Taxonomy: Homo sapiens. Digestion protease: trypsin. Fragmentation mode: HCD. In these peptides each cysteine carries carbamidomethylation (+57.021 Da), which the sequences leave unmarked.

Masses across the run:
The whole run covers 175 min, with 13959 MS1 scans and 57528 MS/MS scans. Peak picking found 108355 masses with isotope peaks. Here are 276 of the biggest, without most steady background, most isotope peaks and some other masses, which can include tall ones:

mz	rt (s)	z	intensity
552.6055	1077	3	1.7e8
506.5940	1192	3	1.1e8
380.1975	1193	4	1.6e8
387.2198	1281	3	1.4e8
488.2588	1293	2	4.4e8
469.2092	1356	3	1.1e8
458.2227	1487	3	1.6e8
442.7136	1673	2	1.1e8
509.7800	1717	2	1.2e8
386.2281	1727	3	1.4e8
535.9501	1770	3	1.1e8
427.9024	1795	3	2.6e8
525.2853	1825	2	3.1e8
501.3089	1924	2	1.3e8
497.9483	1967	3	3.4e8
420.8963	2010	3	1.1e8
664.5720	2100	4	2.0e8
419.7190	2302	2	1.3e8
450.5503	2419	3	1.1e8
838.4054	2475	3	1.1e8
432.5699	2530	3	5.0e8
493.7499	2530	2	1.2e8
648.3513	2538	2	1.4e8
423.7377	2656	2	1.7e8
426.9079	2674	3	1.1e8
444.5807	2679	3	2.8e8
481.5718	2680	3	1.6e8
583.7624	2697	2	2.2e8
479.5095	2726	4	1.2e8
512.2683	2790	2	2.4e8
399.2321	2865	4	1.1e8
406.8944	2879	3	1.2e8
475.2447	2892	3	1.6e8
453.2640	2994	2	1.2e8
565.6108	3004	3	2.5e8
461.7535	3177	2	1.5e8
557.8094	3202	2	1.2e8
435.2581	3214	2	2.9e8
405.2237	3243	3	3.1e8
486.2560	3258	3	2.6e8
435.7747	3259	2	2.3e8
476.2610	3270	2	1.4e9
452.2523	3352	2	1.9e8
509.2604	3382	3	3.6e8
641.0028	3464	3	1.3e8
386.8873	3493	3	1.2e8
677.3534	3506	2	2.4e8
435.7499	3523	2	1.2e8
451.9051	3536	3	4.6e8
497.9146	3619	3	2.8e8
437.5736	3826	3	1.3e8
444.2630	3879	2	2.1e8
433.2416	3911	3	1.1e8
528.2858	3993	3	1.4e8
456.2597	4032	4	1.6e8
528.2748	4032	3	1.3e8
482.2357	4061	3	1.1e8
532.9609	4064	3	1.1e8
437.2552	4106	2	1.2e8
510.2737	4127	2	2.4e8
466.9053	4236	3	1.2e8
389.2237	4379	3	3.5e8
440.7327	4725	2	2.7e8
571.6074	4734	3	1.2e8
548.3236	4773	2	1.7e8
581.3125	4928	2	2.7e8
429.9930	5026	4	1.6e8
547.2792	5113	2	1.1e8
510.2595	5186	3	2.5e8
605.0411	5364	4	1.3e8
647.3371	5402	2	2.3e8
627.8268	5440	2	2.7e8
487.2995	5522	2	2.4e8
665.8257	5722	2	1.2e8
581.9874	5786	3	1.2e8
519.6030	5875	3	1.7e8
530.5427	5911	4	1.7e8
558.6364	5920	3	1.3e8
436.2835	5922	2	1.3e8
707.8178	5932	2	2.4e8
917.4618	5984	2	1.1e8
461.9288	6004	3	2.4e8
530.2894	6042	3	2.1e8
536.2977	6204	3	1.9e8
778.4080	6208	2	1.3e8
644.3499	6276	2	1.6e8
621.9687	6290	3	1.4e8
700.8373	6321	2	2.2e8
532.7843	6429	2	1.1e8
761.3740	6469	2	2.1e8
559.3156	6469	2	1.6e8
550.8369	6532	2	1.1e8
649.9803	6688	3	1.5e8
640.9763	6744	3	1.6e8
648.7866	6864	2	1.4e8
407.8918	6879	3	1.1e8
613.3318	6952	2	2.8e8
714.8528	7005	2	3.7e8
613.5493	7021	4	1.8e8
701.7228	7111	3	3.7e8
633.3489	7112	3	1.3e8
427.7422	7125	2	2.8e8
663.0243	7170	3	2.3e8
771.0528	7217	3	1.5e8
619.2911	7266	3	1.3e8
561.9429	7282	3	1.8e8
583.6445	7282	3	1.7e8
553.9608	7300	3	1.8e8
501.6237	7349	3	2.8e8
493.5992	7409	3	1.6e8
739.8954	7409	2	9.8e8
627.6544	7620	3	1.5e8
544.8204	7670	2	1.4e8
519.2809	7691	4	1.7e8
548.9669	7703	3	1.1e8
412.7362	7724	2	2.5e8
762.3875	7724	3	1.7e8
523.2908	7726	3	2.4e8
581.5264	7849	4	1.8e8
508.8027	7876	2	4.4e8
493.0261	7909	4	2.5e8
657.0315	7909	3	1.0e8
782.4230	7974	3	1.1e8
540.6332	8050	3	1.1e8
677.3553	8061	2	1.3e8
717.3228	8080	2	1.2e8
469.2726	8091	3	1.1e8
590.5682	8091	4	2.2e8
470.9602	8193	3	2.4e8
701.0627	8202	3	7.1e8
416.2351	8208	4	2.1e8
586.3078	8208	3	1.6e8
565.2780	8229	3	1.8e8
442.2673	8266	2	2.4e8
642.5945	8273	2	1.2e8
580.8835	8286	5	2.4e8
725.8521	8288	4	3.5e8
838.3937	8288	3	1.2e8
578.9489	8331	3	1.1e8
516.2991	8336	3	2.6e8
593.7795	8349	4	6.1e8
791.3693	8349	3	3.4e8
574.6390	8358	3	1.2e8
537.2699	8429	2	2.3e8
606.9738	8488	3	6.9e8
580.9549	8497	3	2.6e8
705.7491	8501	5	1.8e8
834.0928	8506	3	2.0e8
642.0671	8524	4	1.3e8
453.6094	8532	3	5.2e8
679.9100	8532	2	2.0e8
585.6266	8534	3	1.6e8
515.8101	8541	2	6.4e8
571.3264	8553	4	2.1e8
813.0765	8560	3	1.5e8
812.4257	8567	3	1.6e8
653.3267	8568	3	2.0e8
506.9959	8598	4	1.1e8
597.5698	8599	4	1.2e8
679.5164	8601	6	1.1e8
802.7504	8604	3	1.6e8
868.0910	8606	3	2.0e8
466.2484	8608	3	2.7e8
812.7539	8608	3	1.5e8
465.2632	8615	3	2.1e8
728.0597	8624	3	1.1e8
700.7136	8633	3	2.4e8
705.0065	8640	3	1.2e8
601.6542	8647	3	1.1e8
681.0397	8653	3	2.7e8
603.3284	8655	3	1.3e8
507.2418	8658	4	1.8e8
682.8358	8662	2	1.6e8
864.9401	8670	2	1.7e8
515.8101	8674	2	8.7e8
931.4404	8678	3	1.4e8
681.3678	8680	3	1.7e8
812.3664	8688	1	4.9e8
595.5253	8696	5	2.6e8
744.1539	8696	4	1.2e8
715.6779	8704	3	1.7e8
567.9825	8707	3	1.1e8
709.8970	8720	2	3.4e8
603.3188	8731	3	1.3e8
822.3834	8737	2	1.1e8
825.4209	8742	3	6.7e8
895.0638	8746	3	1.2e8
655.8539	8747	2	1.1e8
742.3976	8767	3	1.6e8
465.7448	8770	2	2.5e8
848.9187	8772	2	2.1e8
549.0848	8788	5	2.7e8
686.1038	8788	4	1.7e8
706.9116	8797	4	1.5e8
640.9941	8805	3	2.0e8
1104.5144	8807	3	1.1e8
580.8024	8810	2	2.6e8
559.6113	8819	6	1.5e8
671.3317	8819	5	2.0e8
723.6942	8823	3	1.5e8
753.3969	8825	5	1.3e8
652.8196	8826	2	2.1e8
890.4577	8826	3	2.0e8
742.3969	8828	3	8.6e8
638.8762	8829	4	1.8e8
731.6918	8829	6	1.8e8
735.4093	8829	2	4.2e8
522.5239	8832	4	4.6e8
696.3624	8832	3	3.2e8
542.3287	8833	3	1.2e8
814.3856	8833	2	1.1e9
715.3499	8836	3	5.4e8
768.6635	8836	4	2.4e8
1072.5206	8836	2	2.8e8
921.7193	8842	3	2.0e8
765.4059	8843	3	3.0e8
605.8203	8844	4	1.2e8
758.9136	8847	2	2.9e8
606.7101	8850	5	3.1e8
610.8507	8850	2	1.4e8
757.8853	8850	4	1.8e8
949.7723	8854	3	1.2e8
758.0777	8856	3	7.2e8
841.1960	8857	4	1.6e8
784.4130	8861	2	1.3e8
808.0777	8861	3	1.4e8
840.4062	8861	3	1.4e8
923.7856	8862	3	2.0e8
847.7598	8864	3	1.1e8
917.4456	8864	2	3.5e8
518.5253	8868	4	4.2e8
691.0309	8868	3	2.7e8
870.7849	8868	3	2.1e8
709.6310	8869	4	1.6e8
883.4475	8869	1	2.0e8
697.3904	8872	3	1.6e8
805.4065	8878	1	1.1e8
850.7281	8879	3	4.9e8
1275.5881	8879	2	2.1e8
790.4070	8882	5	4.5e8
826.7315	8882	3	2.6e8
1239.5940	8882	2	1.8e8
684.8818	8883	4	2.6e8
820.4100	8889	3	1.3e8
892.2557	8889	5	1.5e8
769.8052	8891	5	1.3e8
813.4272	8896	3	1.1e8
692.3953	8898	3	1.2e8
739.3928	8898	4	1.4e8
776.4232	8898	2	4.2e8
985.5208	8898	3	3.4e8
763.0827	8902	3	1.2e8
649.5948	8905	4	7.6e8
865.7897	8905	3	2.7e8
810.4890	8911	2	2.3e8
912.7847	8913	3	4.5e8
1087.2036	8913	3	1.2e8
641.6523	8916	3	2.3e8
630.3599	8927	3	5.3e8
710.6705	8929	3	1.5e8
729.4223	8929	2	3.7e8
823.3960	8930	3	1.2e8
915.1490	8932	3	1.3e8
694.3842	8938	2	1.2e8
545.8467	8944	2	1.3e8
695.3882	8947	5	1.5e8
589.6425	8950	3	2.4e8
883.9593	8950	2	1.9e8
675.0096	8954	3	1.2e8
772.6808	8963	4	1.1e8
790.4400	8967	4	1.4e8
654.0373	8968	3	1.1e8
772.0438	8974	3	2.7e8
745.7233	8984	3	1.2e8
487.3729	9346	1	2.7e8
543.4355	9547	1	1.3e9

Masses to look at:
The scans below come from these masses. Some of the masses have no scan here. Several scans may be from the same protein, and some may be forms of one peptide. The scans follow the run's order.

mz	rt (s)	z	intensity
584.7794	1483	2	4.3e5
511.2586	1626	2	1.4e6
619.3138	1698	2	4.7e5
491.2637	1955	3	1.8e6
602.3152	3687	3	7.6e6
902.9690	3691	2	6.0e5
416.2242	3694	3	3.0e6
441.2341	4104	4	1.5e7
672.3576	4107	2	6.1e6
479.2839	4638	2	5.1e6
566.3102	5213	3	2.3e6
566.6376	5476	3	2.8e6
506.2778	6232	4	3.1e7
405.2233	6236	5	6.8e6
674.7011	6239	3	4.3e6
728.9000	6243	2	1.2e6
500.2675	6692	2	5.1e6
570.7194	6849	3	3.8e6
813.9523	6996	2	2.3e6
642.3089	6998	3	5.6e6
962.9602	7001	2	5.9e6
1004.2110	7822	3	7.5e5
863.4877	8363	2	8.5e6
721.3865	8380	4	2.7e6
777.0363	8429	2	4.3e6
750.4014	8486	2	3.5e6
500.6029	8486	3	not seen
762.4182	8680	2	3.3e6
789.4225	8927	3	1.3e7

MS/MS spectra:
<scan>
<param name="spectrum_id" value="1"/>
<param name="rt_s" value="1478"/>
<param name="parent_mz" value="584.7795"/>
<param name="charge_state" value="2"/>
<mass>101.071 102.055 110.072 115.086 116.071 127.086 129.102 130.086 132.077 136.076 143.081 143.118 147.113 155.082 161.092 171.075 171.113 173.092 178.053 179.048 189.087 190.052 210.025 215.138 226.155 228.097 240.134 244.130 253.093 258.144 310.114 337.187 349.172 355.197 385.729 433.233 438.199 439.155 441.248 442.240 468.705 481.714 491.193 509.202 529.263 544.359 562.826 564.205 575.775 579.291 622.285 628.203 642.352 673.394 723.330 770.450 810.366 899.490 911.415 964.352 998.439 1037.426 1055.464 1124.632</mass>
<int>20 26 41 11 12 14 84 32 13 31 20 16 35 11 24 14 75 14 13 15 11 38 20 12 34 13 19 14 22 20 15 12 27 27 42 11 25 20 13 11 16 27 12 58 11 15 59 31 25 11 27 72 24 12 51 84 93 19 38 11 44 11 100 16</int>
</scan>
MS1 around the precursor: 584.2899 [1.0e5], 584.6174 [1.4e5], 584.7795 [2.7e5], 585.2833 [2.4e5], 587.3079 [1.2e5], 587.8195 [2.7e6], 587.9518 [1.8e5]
Fragment matches:
mz,ion
147.113,y1 +K
349.172,y3 +SD
509.202,y4 +C
622.285,y5 +I
723.330,y6 +T
810.366,y7 +S
911.415,y8 +T
998.439,y9 +S
1055.464,y10 +G
171.113,b2 +LG
258.144,b3 +S
129.102,y1-H2O
130.086,y1-NH3
244.130,y2-H2O
491.193,y4-H2O
240.134,b3-H2O
529.263,b6-H2O
143.118,a2
575.775,precursor-H2O^2
161.092,int ST-CO
171.075,int ST-H2O
189.087,int ST
215.138,int TI
Best match: LGSTSTICSDK, 0.99
From: Sodium/potassium-transporting ATPase subunit alpha-1 (ATP1A1, P05023) (or a close relative)

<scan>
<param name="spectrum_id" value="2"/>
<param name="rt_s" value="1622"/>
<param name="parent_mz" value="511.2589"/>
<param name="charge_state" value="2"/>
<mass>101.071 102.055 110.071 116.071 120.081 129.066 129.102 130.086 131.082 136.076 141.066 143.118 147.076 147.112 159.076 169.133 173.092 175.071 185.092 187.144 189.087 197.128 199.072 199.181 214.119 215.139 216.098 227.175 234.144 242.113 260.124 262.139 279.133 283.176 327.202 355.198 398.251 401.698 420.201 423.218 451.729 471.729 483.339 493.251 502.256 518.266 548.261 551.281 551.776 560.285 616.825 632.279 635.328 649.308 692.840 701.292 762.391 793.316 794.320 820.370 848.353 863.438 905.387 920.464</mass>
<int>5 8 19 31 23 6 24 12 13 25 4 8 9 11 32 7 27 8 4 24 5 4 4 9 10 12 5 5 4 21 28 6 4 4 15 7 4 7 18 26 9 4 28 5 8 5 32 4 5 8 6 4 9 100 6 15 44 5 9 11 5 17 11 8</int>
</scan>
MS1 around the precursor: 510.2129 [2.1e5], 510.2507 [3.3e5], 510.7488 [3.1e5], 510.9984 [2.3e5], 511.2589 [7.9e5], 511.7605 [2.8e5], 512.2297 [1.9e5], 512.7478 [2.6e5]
Fragment matches:
mz,ion
420.201,y3 +NRM
548.261,y4 +Q
649.308,y5 +T
762.391,y6 +L
863.438,y7 +T
920.464,y8 +G
159.076,b2 +TG
260.124,b3 +T
632.279,y5-NH3
423.218,y7-H2O^2
451.729,y8-H2O^2
141.066,b2-H2O
242.113,b3-H2O
355.198,b4-H2O
131.082,a2
502.256,precursor-H2O^2
187.144,int TL-CO
197.128,int TL-H2O
215.139,int TL
101.071,imm. Q
Best match: TGTLTQNRM, 0.99
From: Sodium/potassium-transporting ATPase subunit alpha-1 (ATP1A1, P05023) (or a close relative)

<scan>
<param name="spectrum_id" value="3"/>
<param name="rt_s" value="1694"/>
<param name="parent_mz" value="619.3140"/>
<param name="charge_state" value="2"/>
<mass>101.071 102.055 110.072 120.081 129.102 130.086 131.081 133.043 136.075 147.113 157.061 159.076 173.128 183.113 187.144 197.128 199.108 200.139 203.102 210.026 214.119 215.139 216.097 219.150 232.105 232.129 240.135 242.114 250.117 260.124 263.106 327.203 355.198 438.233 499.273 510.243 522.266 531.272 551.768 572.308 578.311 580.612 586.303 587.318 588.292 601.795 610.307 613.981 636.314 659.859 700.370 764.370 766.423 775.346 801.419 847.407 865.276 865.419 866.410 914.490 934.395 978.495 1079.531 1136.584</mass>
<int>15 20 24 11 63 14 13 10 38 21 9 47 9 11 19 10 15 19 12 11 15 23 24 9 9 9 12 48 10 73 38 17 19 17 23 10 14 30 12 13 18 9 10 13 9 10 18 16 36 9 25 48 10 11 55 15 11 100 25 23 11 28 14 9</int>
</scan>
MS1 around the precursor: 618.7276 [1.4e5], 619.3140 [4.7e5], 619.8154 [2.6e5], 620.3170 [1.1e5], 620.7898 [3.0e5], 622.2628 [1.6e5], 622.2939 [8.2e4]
Compared with scan 2, this peptide measures about 216.11 Da heavier. Recurring here: scan 2's b2 and b3. Moved by the same mass: scan 2's y3 to 636.314 (y5 here), y4 to 764.370 (y6 here), y5 to 865.419 (y7 here), y6 to 978.495 (y8 here), y7 to 1079.531 (y9 here).
Fragment matches:
mz,ion
522.266,y4
636.314,y5 +N
764.370,y6 +Q
865.419,y7 +T
978.495,y8 +L
1079.531,y9 +T
1136.584,y10 +G
159.076,b2 +TG
260.124,b3 +T
510.243,b9^2
700.370,y6-CH4SO
801.419,y7-CH4SO
847.407,y7-H2O
531.272,y9-H2O^2
242.114,b3-H2O
355.198,b4-H2O
551.768,b10-H2O^2
131.081,a2
232.129,a3
587.318,precursor-CH4SO^2
610.307,precursor-H2O^2
187.144,int TL-CO
197.128,int TL-H2O
215.139,int TL
101.071,imm. Q
Best match: TGTLTQNRM[Oxidation]TV, 0.99
From: Sodium/potassium-transporting ATPase subunit alpha-1 (ATP1A1, P05023) (or a close relative)

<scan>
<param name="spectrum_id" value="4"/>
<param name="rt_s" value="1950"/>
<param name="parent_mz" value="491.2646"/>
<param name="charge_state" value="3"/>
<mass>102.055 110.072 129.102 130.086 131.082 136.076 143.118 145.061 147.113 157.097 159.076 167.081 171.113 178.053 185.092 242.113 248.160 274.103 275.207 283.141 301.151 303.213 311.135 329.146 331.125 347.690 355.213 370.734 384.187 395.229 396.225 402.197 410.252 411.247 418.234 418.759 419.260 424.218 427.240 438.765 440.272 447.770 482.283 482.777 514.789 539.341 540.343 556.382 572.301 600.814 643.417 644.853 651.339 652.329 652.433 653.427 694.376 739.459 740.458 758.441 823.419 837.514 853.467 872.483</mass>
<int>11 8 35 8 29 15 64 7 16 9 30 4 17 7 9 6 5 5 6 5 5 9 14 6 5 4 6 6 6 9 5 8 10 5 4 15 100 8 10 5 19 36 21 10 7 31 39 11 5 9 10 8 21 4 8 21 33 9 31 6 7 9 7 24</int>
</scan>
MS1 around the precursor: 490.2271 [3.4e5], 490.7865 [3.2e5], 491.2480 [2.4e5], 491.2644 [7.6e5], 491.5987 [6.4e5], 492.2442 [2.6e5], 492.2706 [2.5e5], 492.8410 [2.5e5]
Fragment matches:
mz,ion
147.113,y1 +K
275.207,y2 +K
556.382,y5 +PAL
643.417,y6 +S
758.441,y7 +D
872.483,y8 +N
514.789,y10^2 +GV
572.301,y11^2 +D
600.814,y12^2 +G
651.339,y13^2 +T
171.113,b2 +AV
129.102,y1-H2O
130.086,y1-NH3
143.118,a2
274.103,int TGD
329.146,int VND
331.125,int TGDG
Best match: AVTGDGVNDSPALKK, 0.99
From: Sodium/potassium-transporting ATPase subunit alpha-1 (ATP1A1, P05023) (or a close relative)

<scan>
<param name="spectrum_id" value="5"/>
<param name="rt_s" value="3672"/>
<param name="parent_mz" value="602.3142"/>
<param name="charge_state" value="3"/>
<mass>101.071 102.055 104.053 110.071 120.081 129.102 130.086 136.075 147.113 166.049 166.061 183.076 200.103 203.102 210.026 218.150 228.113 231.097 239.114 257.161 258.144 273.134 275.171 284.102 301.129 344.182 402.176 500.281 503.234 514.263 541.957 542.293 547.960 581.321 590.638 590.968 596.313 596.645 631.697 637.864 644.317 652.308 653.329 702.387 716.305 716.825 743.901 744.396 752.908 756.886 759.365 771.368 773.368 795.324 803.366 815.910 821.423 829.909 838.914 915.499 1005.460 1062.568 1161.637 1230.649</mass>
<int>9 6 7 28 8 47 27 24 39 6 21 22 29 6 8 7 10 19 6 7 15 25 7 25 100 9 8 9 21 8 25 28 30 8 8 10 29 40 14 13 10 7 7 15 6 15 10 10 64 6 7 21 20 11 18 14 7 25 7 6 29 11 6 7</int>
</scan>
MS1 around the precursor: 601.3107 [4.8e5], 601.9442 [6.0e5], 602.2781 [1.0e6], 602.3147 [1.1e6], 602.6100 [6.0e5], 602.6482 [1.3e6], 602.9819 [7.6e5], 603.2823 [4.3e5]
Fragment matches:
mz,ion
147.113,y1 +K
275.171,y2 +Q
500.281,y4 +PQ
915.499,y8
1062.568,y9 +F
1161.637,y10 +V
581.321,y10^2
637.864,y11^2 +I
702.387,y12^2 +E
752.908,y13^2 +T
547.960,y14^3 +H
301.129,b2 +YH
402.176,b3 +T
653.329,b11^2
829.909,b14^2 +PQQ
129.102,y1-H2O
130.086,y1-NH3
257.161,y2-H2O
258.144,y2-NH3
743.901,y13-H2O^2
744.396,y13-NH3^2
756.886,b13-H2O^2
273.134,a2
596.313,precursor-H2O^3
596.645,precursor-NH3^3
203.102,int TE-CO
231.097,int TE
239.114,int HT
344.182,int TEI
101.071,imm. Q
102.055,imm. E
110.071,imm. H
120.081,imm. F
136.075,imm. Y
Best match: YHTEIVFARTSPQQK, 0.99
From: Sodium/potassium-transporting ATPase subunit alpha-1 (ATP1A1, P05023)

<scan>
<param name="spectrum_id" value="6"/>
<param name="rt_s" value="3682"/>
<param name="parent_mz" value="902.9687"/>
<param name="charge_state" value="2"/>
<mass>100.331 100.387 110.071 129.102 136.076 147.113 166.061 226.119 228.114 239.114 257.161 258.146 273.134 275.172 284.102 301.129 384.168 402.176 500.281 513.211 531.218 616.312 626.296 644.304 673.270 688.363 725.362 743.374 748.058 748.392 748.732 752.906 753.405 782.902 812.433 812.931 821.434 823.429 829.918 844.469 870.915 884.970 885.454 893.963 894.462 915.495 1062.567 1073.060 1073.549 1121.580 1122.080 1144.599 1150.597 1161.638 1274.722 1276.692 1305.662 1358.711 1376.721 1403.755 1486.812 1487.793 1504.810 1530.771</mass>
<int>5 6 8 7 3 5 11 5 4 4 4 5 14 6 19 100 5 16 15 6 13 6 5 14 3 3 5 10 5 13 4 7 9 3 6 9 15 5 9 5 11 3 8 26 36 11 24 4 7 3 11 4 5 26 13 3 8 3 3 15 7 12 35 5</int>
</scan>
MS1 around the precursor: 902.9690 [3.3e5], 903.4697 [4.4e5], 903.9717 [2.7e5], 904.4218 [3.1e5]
The same neutral mass as scan 5, at another charge and at about the same time. Recurring here: scan 5's b14^2, y1, y2, y4, y8, y9, y10 and y13^2.
Fragment matches:
mz,ion
147.113,y1 +K
275.172,y2 +Q
500.281,y4 +PQ
688.363,y6 +TS
844.469,y7 +R
915.495,y8 +A
1062.567,y9 +F
1161.638,y10 +V
1274.722,y11 +I
1403.755,y12 +E
1504.810,y13 +T
752.906,y13^2
821.434,y14^2 +H
301.129,b2 +YH
402.176,b3 +T
531.218,b4 +E
644.304,b5 +I
743.374,b6 +V
1305.662,b11
1530.771,b13 +PQ
829.918,b14^2 +Q
129.102,y1-H2O
257.161,y2-H2O
258.146,y2-NH3
1144.599,y10-NH3
1486.812,y13-H2O
1487.793,y13-NH3
812.433,y14-H2O^2
812.931,y14-NH3^2
384.168,b3-H2O
513.211,b4-H2O
626.296,b5-H2O
725.362,b6-H2O
273.134,a2
616.312,a5
893.963,precursor-H2O^2
894.462,precursor-NH3^2
226.119,int PQ
239.114,int HT
110.071,imm. H
136.076,imm. Y
753.405,y13^2 iso1
Best match: YHTEIVFARTSPQQK, 0.99
From: Sodium/potassium-transporting ATPase subunit alpha-1 (ATP1A1, P05023)

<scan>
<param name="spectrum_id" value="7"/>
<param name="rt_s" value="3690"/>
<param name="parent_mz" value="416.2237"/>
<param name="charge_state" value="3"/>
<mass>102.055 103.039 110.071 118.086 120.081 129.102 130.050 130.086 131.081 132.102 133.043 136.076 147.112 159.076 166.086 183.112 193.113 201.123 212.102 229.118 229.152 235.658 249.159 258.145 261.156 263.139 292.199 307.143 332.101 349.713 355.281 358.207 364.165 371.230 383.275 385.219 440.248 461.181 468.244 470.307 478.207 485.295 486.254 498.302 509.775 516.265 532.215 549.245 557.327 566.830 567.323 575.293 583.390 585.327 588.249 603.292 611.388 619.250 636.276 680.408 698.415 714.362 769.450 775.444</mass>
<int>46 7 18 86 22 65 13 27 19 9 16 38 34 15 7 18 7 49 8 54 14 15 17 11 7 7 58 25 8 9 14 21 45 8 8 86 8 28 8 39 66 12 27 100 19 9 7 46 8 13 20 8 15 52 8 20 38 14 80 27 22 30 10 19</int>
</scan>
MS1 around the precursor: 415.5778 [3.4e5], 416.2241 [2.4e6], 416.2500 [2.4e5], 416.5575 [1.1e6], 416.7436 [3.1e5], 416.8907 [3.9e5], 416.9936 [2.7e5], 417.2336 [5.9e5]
Fragment matches:
mz,ion
147.112,y1 +K
307.143,y2 +C
364.165,y3 +G
478.207,y4 +N
549.245,y5 +A
636.276,y6 +S
509.775,y9^2 +RII
229.118,b2 +DL
385.219,b3 +R
193.113,b3^2
498.302,b4 +I
611.388,b5 +I
698.415,b6 +S
349.713,b6^2
769.450,b7 +A
129.102,y1-H2O
130.086,y1-NH3
461.181,y4-NH3
532.215,y5-NH3
619.250,y6-NH3
680.408,b6-H2O
201.123,a2
470.307,a4
583.390,a5
131.081,int SA-CO
159.076,int SA
332.101,int NGC
383.275,int LRI
133.043,imm. C(cam)
Best match: DLRIISANGCK, 0.99
From: Sodium/potassium-transporting ATPase subunit alpha-1 (ATP1A1, P05023)

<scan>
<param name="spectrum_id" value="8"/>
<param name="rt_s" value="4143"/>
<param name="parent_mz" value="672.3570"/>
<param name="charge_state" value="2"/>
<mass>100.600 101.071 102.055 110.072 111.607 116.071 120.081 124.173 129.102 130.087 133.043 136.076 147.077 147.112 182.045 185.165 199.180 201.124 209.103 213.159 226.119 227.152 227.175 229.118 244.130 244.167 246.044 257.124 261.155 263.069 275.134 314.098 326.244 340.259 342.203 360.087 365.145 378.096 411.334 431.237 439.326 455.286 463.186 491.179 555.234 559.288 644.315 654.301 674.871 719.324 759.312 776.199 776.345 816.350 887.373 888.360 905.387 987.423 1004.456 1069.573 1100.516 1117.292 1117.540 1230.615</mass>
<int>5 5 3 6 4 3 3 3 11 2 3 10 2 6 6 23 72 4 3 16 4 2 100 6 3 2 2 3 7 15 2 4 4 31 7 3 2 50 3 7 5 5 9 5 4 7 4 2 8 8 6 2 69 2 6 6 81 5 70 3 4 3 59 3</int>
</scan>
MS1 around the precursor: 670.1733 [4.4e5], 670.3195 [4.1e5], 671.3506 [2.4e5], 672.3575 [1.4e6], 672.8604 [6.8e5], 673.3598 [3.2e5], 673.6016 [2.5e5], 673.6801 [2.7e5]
Fragment matches:
mz,ion
147.077,y2 +GA
275.134,y3 +Q
431.237,y4 +R
559.288,y5 +Q
719.324,y6 +C
776.345,y7 +G
905.387,y8 +E
1004.456,y9 +V
1117.540,y10 +I
1230.615,y11 +I
227.175,b2 +LI
340.259,b3 +I
439.326,b4 +V
1069.573,b9
257.124,y3-H2O
759.312,y7-NH3
887.373,y8-H2O
888.360,y8-NH3
987.423,y9-NH3
1100.516,y10-NH3
199.180,a2
411.334,a4
185.165,int IV-CO
201.124,int VE-CO
213.159,int IV
229.118,int VE
326.244,int IIV
342.203,int IVE
455.286,int IIVE
101.071,imm. Q
102.055,imm. E
133.043,imm. C(cam)
Best match: LIIVEGCQRQGA, 0.99
From: Sodium/potassium-transporting ATPase subunit alpha-1 (ATP1A1, P05023) (or a close relative)

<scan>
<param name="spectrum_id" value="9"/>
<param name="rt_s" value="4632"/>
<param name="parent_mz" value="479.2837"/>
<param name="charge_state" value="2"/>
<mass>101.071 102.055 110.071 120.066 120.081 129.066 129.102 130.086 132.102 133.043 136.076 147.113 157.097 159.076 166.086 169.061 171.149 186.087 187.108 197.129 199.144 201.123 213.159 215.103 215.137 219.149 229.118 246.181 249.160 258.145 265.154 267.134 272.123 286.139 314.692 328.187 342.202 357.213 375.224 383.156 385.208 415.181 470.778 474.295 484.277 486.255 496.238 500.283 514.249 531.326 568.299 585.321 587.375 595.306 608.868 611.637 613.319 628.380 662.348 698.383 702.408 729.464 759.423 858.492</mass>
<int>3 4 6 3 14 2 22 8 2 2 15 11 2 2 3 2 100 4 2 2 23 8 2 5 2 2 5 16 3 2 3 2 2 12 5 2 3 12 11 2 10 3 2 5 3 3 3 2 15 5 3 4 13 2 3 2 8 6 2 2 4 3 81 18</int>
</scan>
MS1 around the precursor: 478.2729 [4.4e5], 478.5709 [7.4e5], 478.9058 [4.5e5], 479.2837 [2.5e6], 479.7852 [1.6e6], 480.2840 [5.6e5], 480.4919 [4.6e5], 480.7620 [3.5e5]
Fragment matches:
mz,ion
147.113,y1 +K
246.181,y2 +V
375.224,y3 +E
474.295,y4 +V
587.375,y5 +I
702.408,y6 +D
759.423,y7 +G
858.492,y8 +V
199.144,b2 +VV
484.277,b5 +GDI
129.102,y1-H2O
130.086,y1-NH3
357.213,y3-H2O
171.149,a2
157.097,int VG
201.123,int DI-CO
213.159,int IV
229.118,int DI
272.123,int VGD
286.139,int GDI
328.187,int DIV
342.202,int IVE
385.208,int VGDI
102.055,imm. E
Best match: VVGDIVEVK, 0.50; VVGDLVEVK, 0.50
Mass alone cannot separate the I and L versions.
From: Sodium/potassium-transporting ATPase subunit alpha-1 (ATP1A1, P05023) (or a close relative)

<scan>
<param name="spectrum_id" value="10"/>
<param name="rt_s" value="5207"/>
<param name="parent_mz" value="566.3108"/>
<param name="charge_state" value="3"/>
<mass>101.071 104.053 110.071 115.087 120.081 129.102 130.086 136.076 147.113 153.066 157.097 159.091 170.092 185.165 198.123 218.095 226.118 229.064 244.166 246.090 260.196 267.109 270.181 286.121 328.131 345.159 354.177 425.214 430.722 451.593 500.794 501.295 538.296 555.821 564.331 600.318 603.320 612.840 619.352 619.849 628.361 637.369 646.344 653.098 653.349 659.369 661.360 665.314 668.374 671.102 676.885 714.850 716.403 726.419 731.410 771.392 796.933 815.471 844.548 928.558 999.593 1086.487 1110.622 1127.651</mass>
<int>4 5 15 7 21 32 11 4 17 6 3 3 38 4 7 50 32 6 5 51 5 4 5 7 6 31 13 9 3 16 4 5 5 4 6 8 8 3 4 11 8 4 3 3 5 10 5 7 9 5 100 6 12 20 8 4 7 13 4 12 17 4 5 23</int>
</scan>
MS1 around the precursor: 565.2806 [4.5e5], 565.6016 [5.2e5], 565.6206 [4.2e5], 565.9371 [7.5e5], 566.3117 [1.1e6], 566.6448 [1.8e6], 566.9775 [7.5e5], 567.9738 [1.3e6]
Fragment matches:
mz,ion
147.113,y1 +K
603.320,y5
716.403,y6 +I
815.471,y7 +V
928.558,y8 +L
999.593,y9 +A
1127.651,y10 +Q
564.331,y10^2
628.361,y11^2 +Q
676.885,y12^2 +P
451.593,y12^3
726.419,y13^2 +V
246.090,b2 +NM
345.159,b3 +V
129.102,y1-H2O
130.086,y1-NH3
1110.622,y10-NH3
555.821,y10-NH3^2
619.352,y11-H2O^2
619.849,y11-NH3^2
668.374,y12-NH3^2
229.064,b2-NH3
328.131,b3-NH3
218.095,a2
198.123,int PQ-CO
226.118,int PQ
354.177,int PQQ
425.214,int PQQA
538.296,int PQQAL
637.369,int PQQALV
101.071,imm. Q
104.053,imm. M
Best match: NMVPQQALVIRNGEK, 0.99
From: Sodium/potassium-transporting ATPase subunit alpha-1 (ATP1A1, P05023)

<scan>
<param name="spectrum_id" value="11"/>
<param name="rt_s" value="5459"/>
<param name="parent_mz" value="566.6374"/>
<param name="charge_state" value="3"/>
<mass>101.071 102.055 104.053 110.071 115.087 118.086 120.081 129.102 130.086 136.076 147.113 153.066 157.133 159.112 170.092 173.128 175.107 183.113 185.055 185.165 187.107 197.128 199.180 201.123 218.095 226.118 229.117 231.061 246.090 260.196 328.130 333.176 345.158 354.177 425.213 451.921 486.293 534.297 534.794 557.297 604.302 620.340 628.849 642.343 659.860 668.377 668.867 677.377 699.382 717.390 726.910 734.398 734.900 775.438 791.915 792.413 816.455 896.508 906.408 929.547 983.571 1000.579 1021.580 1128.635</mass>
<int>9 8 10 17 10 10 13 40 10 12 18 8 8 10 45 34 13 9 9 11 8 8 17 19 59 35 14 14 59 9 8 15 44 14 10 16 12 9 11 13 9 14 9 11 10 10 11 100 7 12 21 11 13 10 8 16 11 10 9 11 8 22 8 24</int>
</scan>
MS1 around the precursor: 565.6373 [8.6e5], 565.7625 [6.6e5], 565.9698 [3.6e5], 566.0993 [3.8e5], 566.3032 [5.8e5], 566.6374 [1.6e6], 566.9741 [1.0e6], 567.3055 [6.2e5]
Compared with scan 10, the neutral mass is about 0.98 Da heavier. The peaks in common include scan 10's b2, b3 and y1. Shifted by that mass: that scan's y5 to 604.302, y6 to 717.390, y7 to 816.455, y8 to 929.547, y9 to 1000.579.
Fragment matches:
mz,ion
147.113,y1 +K
333.176,y3 +GE
604.302,y5 +RN[Deamidated]
717.390,y6 +I
816.455,y7 +V
929.547,y8 +L
1000.579,y9 +A
1128.635,y10 +Q
628.849,y11^2 +Q
677.377,y12^2 +P
451.921,y12^3
726.910,y13^2 +V
246.090,b2 +NM
345.158,b3 +V
129.102,y1-H2O
130.086,y1-NH3
699.382,y6-H2O
620.340,y11-NH3^2
668.377,y12-H2O^2
668.867,y12-NH3^2
328.130,b3-NH3
218.095,a2
197.128,int VP
226.118,int PQ
354.177,int PQQ
425.213,int PQQA
101.071,imm. Q
102.055,imm. E
104.053,imm. M
Best match: NMVPQQALVIRN[Deamidated]GEK, 0.98
From: Sodium/potassium-transporting ATPase subunit alpha-1 (ATP1A1, P05023)

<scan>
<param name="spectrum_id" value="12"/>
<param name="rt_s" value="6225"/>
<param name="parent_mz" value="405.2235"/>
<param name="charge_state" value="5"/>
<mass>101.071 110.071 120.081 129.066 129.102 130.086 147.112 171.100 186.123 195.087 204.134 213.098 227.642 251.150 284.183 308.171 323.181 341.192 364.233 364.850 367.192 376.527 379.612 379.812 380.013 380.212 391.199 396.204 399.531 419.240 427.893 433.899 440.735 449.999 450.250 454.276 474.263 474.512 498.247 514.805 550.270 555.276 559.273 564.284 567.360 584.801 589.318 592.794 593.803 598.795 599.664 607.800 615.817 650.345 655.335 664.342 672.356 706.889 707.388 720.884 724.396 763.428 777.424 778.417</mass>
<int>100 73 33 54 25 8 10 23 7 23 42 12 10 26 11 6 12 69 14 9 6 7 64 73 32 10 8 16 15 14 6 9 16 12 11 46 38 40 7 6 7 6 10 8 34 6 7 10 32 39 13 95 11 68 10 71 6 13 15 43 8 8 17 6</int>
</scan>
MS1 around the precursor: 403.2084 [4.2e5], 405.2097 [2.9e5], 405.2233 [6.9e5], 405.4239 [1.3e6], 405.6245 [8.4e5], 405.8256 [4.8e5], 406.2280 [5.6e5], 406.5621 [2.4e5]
Fragment matches:
mz,ion
147.112,y1 +K
204.134,y2 +G
341.192,y3 +H
171.100,y3^2
454.276,y4 +L
227.642,y4^2
567.360,y5 +L
284.183,y5^2
599.664,y15^3
379.612,y16^5 +P
129.066,b2 +GA
584.801,b10^2
129.102,y1-H2O
130.086,y1-NH3
186.123,y2-H2O
323.181,y3-H2O
419.240,y8-NH3^2
101.071,a2
308.171,int LHG
364.233,int LLH
724.396,int PERILD
110.071,imm. H
379.812,y16^5 iso1
380.013,y16^5 iso2
380.212,y16^5 iso3
Best match: GAPERILDRCSSILLHGK, 0.90
From: Sodium/potassium-transporting ATPase subunit alpha-1 (ATP1A1, P05023)

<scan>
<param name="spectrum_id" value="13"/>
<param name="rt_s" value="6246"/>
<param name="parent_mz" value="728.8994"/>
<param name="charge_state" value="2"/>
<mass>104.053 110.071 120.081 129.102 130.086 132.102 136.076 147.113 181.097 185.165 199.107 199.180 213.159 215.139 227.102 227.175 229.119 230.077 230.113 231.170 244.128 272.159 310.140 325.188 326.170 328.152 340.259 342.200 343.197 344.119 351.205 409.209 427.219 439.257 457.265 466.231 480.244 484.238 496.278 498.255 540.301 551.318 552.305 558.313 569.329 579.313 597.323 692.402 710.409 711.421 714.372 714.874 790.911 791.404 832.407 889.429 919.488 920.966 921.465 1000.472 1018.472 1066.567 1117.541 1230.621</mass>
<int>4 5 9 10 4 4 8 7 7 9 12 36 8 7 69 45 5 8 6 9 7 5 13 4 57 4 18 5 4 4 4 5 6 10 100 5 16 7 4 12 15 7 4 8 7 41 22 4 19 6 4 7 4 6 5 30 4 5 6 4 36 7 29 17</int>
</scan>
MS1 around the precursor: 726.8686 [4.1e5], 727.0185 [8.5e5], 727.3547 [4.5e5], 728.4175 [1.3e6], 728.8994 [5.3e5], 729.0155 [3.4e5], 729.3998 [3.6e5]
Against scan 8, this peptide measures about 113.08 Da heavier. Shared peaks include that scan's b2 and b3. Moved by the same mass: scan 8's y6 to 832.407 (y7 here), y7 to 889.429 (y8 here), y8 to 1018.472 (y9 here), y9 to 1117.541 (y10 here), y10 to 1230.621 (y11 here).
Fragment matches:
mz,ion
132.102,y1 +I
832.407,y7
889.429,y8 +G
1018.472,y9 +E
1117.541,y10 +V
1230.621,y11 +I
227.175,b2 +LI
340.259,b3 +I
199.180,a2
342.200,int IVE
Best match: LIIVEGCQRQGAI, 0.99
From: Sodium/potassium-transporting ATPase subunit alpha-1 (ATP1A1, P05023) (or a close relative)

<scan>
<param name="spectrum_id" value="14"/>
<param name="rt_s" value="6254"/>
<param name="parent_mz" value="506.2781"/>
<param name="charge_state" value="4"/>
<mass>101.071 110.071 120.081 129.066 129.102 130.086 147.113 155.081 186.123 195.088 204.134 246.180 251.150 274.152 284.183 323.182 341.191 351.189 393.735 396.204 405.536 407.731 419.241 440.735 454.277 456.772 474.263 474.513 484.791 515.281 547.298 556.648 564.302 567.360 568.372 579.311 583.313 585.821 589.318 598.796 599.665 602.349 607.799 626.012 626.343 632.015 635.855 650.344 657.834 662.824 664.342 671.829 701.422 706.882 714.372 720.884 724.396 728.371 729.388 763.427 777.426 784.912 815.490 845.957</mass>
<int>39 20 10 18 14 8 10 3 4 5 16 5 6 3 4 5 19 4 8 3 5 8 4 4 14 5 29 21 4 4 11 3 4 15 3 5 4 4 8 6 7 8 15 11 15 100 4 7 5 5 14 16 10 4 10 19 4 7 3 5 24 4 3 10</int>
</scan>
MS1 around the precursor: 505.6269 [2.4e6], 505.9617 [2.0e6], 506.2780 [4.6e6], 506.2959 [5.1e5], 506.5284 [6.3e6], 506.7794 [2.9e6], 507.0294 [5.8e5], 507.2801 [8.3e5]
The same neutral mass as scan 12, in a different charge state and at about the same time. Shared peaks include scan 12's b2, y1, y2, y3, y4, y5, y5^2 and y15^3.
Fragment matches:
mz,ion
147.113,y1 +K
204.134,y2 +G
341.191,y3 +H
454.277,y4 +L
567.360,y5 +L
284.183,y5^2
585.821,y10^2
556.648,y14^3
599.665,y15^3 +E
632.015,y16^3 +P
474.263,y16^4
129.066,b2 +GA
671.829,b12^2
728.371,b13^2 +I
784.912,b14^2 +L
129.102,y1-H2O
130.086,y1-NH3
186.123,y2-H2O
323.182,y3-H2O
419.241,y8-NH3^2
662.824,b12-H2O^2
101.071,a2
195.088,int HG
251.150,int LH
724.396,int PERILD
110.071,imm. H
474.513,y16^4 iso1
Best match: GAPERILDRCSSILLHGK, 0.99
From: Sodium/potassium-transporting ATPase subunit alpha-1 (ATP1A1, P05023)

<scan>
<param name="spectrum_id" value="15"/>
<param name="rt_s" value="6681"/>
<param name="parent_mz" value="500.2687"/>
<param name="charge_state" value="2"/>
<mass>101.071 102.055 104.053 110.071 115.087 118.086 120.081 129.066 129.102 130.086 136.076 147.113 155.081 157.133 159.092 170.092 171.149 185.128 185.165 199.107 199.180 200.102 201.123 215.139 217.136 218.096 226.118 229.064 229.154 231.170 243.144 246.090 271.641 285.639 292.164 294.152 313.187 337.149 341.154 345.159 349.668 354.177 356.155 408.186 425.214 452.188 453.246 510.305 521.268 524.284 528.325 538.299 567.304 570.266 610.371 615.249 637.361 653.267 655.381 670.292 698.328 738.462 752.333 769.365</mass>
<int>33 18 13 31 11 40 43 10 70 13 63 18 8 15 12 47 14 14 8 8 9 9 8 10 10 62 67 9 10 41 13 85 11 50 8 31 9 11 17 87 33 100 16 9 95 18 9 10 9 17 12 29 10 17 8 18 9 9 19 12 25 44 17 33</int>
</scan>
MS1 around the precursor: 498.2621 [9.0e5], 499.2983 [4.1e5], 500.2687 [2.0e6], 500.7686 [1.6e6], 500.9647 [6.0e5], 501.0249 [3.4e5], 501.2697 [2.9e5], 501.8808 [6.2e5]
Against scan 10, the neutral mass is about 697.39 Da lighter. The peaks in common include scan 10's b2 and b3. Shifted by that mass: scan 10's y7 to 118.086 (y1 here), y8 to 231.170 (y2 here).
Fragment matches:
mz,ion
118.086,y1 +V
231.170,y2 +L
655.381,y6
246.090,b2 +NM
345.159,b3 +V
570.266,b5 +PQ
698.328,b6 +Q
769.365,b7 +A
229.064,b2-NH3
752.333,b7-NH3
218.096,a2
313.187,int QAL
354.177,int PQQ
425.214,int PQQA
453.246,int VPQQ
538.299,int PQQAL
101.071,imm. Q
104.053,imm. M
Best match: NMVPQQALV, 0.99
From: Sodium/potassium-transporting ATPase subunit alpha-1 (ATP1A1, P05023) (or a close relative)

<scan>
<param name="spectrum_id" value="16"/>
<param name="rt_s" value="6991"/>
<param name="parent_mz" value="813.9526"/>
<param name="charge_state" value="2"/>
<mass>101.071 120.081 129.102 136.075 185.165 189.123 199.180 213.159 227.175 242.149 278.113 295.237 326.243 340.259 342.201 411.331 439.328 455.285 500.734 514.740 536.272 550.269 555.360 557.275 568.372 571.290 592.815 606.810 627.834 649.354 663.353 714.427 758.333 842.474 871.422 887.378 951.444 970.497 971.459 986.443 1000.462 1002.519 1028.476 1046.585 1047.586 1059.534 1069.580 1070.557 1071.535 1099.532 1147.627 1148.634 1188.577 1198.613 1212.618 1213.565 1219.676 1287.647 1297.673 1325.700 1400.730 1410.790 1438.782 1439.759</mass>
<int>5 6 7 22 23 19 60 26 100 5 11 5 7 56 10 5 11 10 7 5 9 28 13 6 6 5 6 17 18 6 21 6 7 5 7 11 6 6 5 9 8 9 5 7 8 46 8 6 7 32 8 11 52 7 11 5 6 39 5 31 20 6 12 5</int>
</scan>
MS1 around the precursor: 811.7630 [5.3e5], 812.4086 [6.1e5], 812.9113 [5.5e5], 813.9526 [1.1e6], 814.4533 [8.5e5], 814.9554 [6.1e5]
Compared with scan 13, this peptide measures about 170.11 Da heavier. The peaks in common include that scan's b2 and b3. Moved by the same mass: scan 13's y7 to 1002.519 (y9 here), y8 to 1059.534 (y10 here), y9 to 1188.577 (y11 here), y10 to 1287.647 (y12 here), y11 to 1400.730 (y13 here).
Fragment matches:
mz,ion
189.123,y2 +VA
714.427,y7
1002.519,y9 +CQ
1059.534,y10 +G
1188.577,y11 +E
1287.647,y12 +V
1400.730,y13 +I
227.175,b2 +LI
340.259,b3 +I
439.328,b4 +V
568.372,b5 +E
1069.580,b9
627.834,b11^2 +QG
1325.700,b12 +A
663.353,b12^2
1438.782,b13 +I
199.180,a2
411.331,a4
1410.790,a13
185.165,int IV-CO
213.159,int IV
242.149,int GAI
326.243,int IIV
342.201,int IVE
455.285,int IIVE
101.071,imm. Q
Best match: LIIVEGCQRQGAIVA, 0.99
From: Sodium/potassium-transporting ATPase subunit alpha-1 (ATP1A1, P05023) (or a close relative)

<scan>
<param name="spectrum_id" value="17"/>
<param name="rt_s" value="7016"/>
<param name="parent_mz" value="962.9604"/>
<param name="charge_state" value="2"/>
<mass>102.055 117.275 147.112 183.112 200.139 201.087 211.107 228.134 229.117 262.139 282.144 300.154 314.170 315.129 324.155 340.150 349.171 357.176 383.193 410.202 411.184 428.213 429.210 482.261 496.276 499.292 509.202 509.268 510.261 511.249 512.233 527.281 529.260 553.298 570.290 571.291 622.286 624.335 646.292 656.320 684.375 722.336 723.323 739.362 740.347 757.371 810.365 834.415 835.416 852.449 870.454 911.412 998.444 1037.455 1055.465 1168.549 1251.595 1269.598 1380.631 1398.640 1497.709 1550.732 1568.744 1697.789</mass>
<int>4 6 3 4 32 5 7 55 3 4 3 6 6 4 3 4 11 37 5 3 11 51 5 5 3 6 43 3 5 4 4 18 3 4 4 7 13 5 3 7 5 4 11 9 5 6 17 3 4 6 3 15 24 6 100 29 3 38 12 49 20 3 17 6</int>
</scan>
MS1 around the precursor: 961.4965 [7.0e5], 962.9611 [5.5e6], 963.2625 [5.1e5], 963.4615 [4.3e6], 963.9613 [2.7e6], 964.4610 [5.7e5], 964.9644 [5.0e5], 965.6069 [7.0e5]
Relative to scan 1, this peptide measures about 756.36 Da heavier. Shared peaks include that scan's y1, y3, y4, y5, y7, y8, y9 and y10.
Fragment matches:
mz,ion
147.112,y1 +K
262.139,y2 +D
349.171,y3 +S
509.202,y4 +C
622.286,y5 +I
810.365,y7 +ST
911.412,y8 +T
998.444,y9 +S
1055.465,y10 +G
1168.549,y11 +L
1269.598,y12 +T
1398.640,y13 +E
1497.709,y14 +V
1568.744,y15 +A
1697.789,y16 +E
228.134,b2 +NL
357.176,b3 +E
428.213,b4 +A
527.281,b5 +V
656.320,b6 +E
757.371,b7 +T
870.454,b8 +L
1037.455,y10-H2O
1251.595,y12-H2O
1380.631,y13-H2O
1550.732,y15-H2O
211.107,b2-NH3
340.150,b3-NH3
410.202,b4-H2O
411.184,b4-NH3
509.268,b5-H2O
739.362,b7-H2O
740.347,b7-NH3
852.449,b8-H2O
200.139,a2
201.087,int EA
229.117,int VE
282.144,int EAV-H2O
300.154,int EAV
314.170,int LEA
102.055,imm. E
Best match: NLEAVETLGSTSTICSDK, 0.99
From: Sodium/potassium-transporting ATPase subunit alpha-1 (ATP1A1, P05023) (or a close relative)

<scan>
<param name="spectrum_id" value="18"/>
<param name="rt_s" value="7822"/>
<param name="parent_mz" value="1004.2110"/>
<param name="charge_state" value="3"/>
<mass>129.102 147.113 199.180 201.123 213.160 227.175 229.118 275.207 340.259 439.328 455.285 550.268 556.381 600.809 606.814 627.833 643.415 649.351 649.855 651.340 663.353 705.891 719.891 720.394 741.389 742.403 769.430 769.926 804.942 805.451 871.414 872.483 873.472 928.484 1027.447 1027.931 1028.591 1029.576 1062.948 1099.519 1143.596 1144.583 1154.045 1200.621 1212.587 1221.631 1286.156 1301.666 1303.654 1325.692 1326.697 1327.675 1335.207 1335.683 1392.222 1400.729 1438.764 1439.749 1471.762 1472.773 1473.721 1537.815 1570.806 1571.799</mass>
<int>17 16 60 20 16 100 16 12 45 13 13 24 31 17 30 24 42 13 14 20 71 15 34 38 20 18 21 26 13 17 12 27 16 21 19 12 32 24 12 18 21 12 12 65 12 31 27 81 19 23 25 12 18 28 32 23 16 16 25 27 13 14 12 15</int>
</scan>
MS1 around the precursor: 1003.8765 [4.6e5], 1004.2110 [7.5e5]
Fragment matches:
mz,ion
147.113,y1 +K
275.207,y2 +K
556.381,y5 +PAL
643.415,y6 +S
872.483,y8 +ND
1143.596,y11 +DGV
1200.621,y12 +G
600.809,y12^2
1301.666,y13 +T
651.340,y13^2
1400.729,y14 +V
1471.762,y15 +A
227.175,b2 +LI
340.259,b3 +I
439.328,b4 +V
627.833,b11^2
1325.692,b12 +A
663.353,b12^2
1438.764,b13 +I
719.891,b13^2
769.430,b14^2 +V
804.942,b15^2 +A
129.102,y1-H2O
1439.749,y28-NH3^2
199.180,a2
201.123,int VT
213.160,int IV
229.118,int VE
455.285,int IIVE
720.394,b13^2 iso1
769.926,b14^2 iso1
1326.697,b12 iso1
1472.773,y15 iso1
Best match: LIIVEGCQRQGAIVAVTGDGVNDSPALKK as its M+2 isotope, 0.98
From: Sodium/potassium-transporting ATPase subunit alpha-1 (ATP1A1, P05023) (or a close relative)

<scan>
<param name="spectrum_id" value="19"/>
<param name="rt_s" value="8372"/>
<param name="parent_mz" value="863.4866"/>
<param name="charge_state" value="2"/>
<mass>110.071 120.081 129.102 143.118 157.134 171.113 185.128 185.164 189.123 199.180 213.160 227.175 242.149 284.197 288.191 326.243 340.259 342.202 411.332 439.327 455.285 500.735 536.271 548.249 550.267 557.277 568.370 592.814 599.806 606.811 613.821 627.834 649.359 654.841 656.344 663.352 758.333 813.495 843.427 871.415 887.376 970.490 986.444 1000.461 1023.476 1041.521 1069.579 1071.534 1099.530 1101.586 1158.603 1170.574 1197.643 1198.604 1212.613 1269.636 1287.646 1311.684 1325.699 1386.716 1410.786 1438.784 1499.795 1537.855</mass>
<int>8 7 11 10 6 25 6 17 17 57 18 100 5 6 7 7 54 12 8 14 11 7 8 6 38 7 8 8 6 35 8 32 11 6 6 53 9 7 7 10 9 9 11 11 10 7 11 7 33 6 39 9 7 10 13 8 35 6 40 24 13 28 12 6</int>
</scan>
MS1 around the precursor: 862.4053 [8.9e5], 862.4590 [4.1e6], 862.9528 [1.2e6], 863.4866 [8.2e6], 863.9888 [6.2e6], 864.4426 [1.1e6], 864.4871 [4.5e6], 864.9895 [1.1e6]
Relative to scan 16, this peptide measures about 99.07 Da heavier. Shared peaks include that scan's b3, b4, b5, b9, b11^2, b12, b12^2 and b13. Moved by the same mass: scan 16's y2 to 288.191 (y3 here), y7 to 813.495 (y8 here), y9 to 1101.586 (y10 here), y10 to 1158.603 (y11 here), y11 to 1287.646 (y12 here).
Fragment matches:
mz,ion
189.123,y2 +AV
288.191,y3 +V
813.495,y8
1101.586,y10 +CQ
1158.603,y11 +G
1287.646,y12 +E
1386.716,y13 +V
1499.795,y14 +I
227.175,b2 +LI
340.259,b3 +I
439.327,b4 +V
568.370,b5 +E
1069.579,b9
1197.643,b10 +Q
627.834,b11^2 +G
1325.699,b12 +A
663.352,b12^2
1438.784,b13 +I
1537.855,b14 +V
171.113,y2-H2O
1269.636,y12-H2O
654.841,b12-NH3^2
199.180,a2
411.332,a4
1410.786,a13
157.134,int AI-CO
185.128,int AI
185.164,int IV-CO
213.160,int IV
242.149,int GAI
284.197,int AIV
326.243,int IIV
342.202,int IVE
455.285,int IIVE
Best match: LIIVEGCQRQGAIVAV, 0.99
From: Sodium/potassium-transporting ATPase subunit alpha-1 (ATP1A1, P05023) (or a close relative)

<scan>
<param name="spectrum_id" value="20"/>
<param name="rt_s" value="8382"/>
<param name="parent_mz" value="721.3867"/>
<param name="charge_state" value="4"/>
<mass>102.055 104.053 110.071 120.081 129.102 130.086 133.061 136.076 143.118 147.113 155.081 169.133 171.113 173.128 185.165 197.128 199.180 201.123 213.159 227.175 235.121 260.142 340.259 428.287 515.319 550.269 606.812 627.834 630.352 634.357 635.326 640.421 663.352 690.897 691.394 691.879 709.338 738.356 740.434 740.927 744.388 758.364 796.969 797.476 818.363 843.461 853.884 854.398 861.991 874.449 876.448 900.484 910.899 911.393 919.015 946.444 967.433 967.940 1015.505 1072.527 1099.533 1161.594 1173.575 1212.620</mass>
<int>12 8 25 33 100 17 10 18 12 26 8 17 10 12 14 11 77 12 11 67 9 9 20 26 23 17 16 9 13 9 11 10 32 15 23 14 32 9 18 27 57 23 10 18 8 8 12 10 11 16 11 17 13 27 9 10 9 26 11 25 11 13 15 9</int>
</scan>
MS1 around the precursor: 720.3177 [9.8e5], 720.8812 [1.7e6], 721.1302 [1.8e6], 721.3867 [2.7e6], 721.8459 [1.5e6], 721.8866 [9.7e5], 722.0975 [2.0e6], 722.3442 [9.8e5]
Fragment matches:
mz,ion
147.113,y1 +K
428.287,y4 +PAL
515.319,y5 +S
630.352,y6 +D
744.388,y7 +N
843.461,y8 +V
900.484,y9 +G
1015.505,y10 +D
1072.527,y11 +G
1173.575,y12 +T
227.175,b2 +LI
340.259,b3 +I
627.834,b11^2
663.352,b12^2 +A
129.102,y1-H2O
130.086,y1-NH3
199.180,a2
102.055,imm. E
Best match: LIIVEGCQRQGAIVAVTGDGVNDSPALK as its M+2 isotope, 0.99
From: Sodium/potassium-transporting ATPase subunit alpha-1 (ATP1A1, P05023) (or a close relative)

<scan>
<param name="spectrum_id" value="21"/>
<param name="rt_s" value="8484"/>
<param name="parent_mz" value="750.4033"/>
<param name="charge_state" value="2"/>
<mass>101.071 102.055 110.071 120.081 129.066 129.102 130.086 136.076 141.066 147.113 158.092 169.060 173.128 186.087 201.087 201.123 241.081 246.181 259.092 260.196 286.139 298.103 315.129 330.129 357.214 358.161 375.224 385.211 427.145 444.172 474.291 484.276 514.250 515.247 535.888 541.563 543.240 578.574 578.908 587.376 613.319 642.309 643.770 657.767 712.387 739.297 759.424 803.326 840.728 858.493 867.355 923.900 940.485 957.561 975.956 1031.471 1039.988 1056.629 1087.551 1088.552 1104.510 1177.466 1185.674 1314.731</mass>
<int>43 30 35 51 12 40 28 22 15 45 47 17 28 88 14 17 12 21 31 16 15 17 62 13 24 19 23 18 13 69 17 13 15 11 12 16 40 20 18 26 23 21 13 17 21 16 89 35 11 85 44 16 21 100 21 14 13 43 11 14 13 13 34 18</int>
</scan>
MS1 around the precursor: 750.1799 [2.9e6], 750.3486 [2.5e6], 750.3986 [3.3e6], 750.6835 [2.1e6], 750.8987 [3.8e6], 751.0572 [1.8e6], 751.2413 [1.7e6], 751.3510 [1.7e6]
Fragment matches:
mz,ion
147.113,y1 +K
246.181,y2 +V
375.224,y3 +E
474.291,y4 +V
587.376,y5 +L
759.424,y7 +GD
858.493,y8 +V
957.561,y9 +V
1056.629,y10 +V
1185.674,y11 +E
186.087,b2 +NA
315.129,b3 +E
444.172,b4 +E
543.240,b5 +V
642.309,b6 +V
129.102,y1-H2O
130.086,y1-NH3
357.214,y3-H2O
169.060,b2-NH3
298.103,b3-NH3
427.145,b4-NH3
158.092,a2
515.247,a5
201.087,int AE
241.081,int EE-H2O
259.092,int EE
286.139,int GDL
330.129,int AEE
358.161,int EEV
385.211,int VGDL
102.055,imm. E
Best match: NAEEVVVGDLVEVK, 0.99
From: Sodium/potassium-transporting ATPase subunit alpha-1 (ATP1A1, P05023) (or a close relative)

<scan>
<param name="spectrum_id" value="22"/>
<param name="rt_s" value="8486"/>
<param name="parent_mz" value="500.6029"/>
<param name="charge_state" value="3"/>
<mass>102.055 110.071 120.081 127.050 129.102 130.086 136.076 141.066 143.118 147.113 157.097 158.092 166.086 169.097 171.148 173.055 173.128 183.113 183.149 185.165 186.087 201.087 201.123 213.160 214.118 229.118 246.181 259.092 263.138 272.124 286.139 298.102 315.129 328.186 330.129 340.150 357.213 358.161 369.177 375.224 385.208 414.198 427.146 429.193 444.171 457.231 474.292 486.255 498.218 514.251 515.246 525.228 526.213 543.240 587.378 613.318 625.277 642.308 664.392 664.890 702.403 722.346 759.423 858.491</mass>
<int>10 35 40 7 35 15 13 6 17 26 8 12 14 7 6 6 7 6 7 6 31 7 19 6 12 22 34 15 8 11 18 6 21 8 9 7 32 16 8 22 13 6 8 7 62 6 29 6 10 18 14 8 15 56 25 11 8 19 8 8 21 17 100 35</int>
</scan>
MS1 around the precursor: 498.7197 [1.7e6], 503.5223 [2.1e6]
Same neutral mass as scan 21, in a different charge state and at about the same time. The peaks in common include scan 21's b6, y1, y2, y3, y4, y5, y7 and y8.
Fragment matches:
mz,ion
147.113,y1 +K
246.181,y2 +V
375.224,y3 +E
474.292,y4 +V
587.378,y5 +L
702.403,y6 +D
759.423,y7 +G
858.491,y8 +V
186.087,b2 +NA
315.129,b3 +E
444.171,b4 +E
543.240,b5 +V
642.308,b6 +V
129.102,y1-H2O
130.086,y1-NH3
357.213,y3-H2O
298.102,b3-NH3
427.146,b4-NH3
525.228,b5-H2O
526.213,b5-NH3
625.277,b6-NH3
158.092,a2
515.246,a5
157.097,int VG
173.055,int GD
185.165,int LV-CO
201.087,int AE
201.123,int EV-CO
213.160,int LV
229.118,int EV
259.092,int EE
272.124,int VGD
286.139,int GDL
328.186,int EVV
330.129,int AEE
340.150,int EEV-H2O
358.161,int EEV
385.208,int VGDL
457.231,int EEVV
102.055,imm. E
Best match: NAEEVVVGDLVEVK, 0.99
From: Sodium/potassium-transporting ATPase subunit alpha-1 (ATP1A1, P05023) (or a close relative)

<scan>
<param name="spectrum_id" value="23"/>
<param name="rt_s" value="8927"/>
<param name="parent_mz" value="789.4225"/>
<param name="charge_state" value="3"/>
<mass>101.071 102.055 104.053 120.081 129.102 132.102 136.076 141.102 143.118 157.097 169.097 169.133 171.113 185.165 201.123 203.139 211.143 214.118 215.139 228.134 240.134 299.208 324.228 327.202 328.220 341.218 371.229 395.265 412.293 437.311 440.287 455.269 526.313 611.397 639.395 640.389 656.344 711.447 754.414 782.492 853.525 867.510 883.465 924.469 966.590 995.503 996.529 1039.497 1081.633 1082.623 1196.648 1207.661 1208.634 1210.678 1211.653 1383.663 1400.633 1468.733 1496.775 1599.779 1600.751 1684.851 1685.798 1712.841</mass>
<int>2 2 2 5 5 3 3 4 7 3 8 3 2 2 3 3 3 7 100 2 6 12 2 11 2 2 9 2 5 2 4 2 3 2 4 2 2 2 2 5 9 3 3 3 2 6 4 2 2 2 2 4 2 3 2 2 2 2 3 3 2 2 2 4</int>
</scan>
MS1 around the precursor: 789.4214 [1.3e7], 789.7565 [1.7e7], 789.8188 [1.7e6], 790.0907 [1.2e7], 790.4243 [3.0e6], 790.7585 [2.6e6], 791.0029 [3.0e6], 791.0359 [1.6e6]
Fragment matches:
mz,ion
215.139,y2 +PV
328.220,y3 +I
711.447,y6 +RLN
782.492,y7 +A
853.525,y8 +A
1081.633,y10 +DI
1210.678,y11 +E
157.097,b2 +GV
214.118,b3 +G
327.202,b4 +I
440.287,b5 +I
1039.497,b11-H2O
129.102,a2
299.208,a4
412.293,a5
143.118,int GI-CO
171.113,int GI
201.123,int IS
211.143,int IP
228.134,int LN
341.218,int LNI
371.229,int GIIS
455.269,int ARLN
102.055,imm. E
Best match: GVGIISEGNETVEDIAARLNIPV, 0.99
From: Sodium/potassium-transporting ATPase subunit alpha-1 (ATP1A1, P05023) (or a close relative)

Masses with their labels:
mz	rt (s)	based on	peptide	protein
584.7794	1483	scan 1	LGSTSTICSDK	ATP1A1 (or a close relative)
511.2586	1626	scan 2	TGTLTQNRM	ATP1A1 (or a close relative)
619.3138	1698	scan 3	TGTLTQNRM[Oxidation]TV	ATP1A1 (or a close relative)
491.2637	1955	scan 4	AVTGDGVNDSPALKK	ATP1A1 (or a close relative)
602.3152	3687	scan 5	YHTEIVFARTSPQQK	ATP1A1
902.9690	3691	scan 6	YHTEIVFARTSPQQK	ATP1A1
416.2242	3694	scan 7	DLRIISANGCK	ATP1A1
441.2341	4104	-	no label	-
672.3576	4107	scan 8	LIIVEGCQRQGA	ATP1A1 (or a close relative)
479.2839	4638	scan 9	VVGDIVEVK (I or L uncertain)	ATP1A1 (or a close relative)
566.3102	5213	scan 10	NMVPQQALVIRNGEK	ATP1A1
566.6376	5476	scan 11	NMVPQQALVIRN[Deamidated]GEK	ATP1A1
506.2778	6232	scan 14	GAPERILDRCSSILLHGK	ATP1A1
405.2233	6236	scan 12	GAPERILDRCSSILLHGK	ATP1A1
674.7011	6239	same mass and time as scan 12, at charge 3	GAPERILDRCSSILLHGK	ATP1A1
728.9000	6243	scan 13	LIIVEGCQRQGAI	ATP1A1 (or a close relative)
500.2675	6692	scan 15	NMVPQQALV	ATP1A1 (or a close relative)
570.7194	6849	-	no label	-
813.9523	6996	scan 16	LIIVEGCQRQGAIVA	ATP1A1 (or a close relative)
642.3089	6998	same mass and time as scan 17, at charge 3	NLEAVETLGSTSTICSDK	ATP1A1 (or a close relative)
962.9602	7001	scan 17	NLEAVETLGSTSTICSDK	ATP1A1 (or a close relative)
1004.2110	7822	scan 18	LIIVEGCQRQGAIVAVTGDGVNDSPALKK as its M+2 isotope	ATP1A1 (or a close relative)
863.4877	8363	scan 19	LIIVEGCQRQGAIVAV	ATP1A1 (or a close relative)
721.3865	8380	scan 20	LIIVEGCQRQGAIVAVTGDGVNDSPALK as its M+2 isotope	ATP1A1 (or a close relative)
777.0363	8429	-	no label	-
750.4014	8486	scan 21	NAEEVVVGDLVEVK	ATP1A1 (or a close relative)
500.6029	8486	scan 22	NAEEVVVGDLVEVK	ATP1A1 (or a close relative)
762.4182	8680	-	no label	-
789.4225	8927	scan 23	GVGIISEGNETVEDIAARLNIPV	ATP1A1 (or a close relative)

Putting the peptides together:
- Scans 1, 2, 3, 4, 5, 6, 7, 8, 9, 10, 11, 12, 13, 14, 15, 16, 17, 18, 19, 20, 21, 22 and 23: 19 peptides of Sodium/potassium-transporting ATPase subunit alpha-1 (ATP1A1, P05023). These scans cover residues 163-177, 181-194, 202-212, 360-388, 509-526, 630-652 and 684-727 of its 1023 residues. 15 of the peptides could also come from a close relative.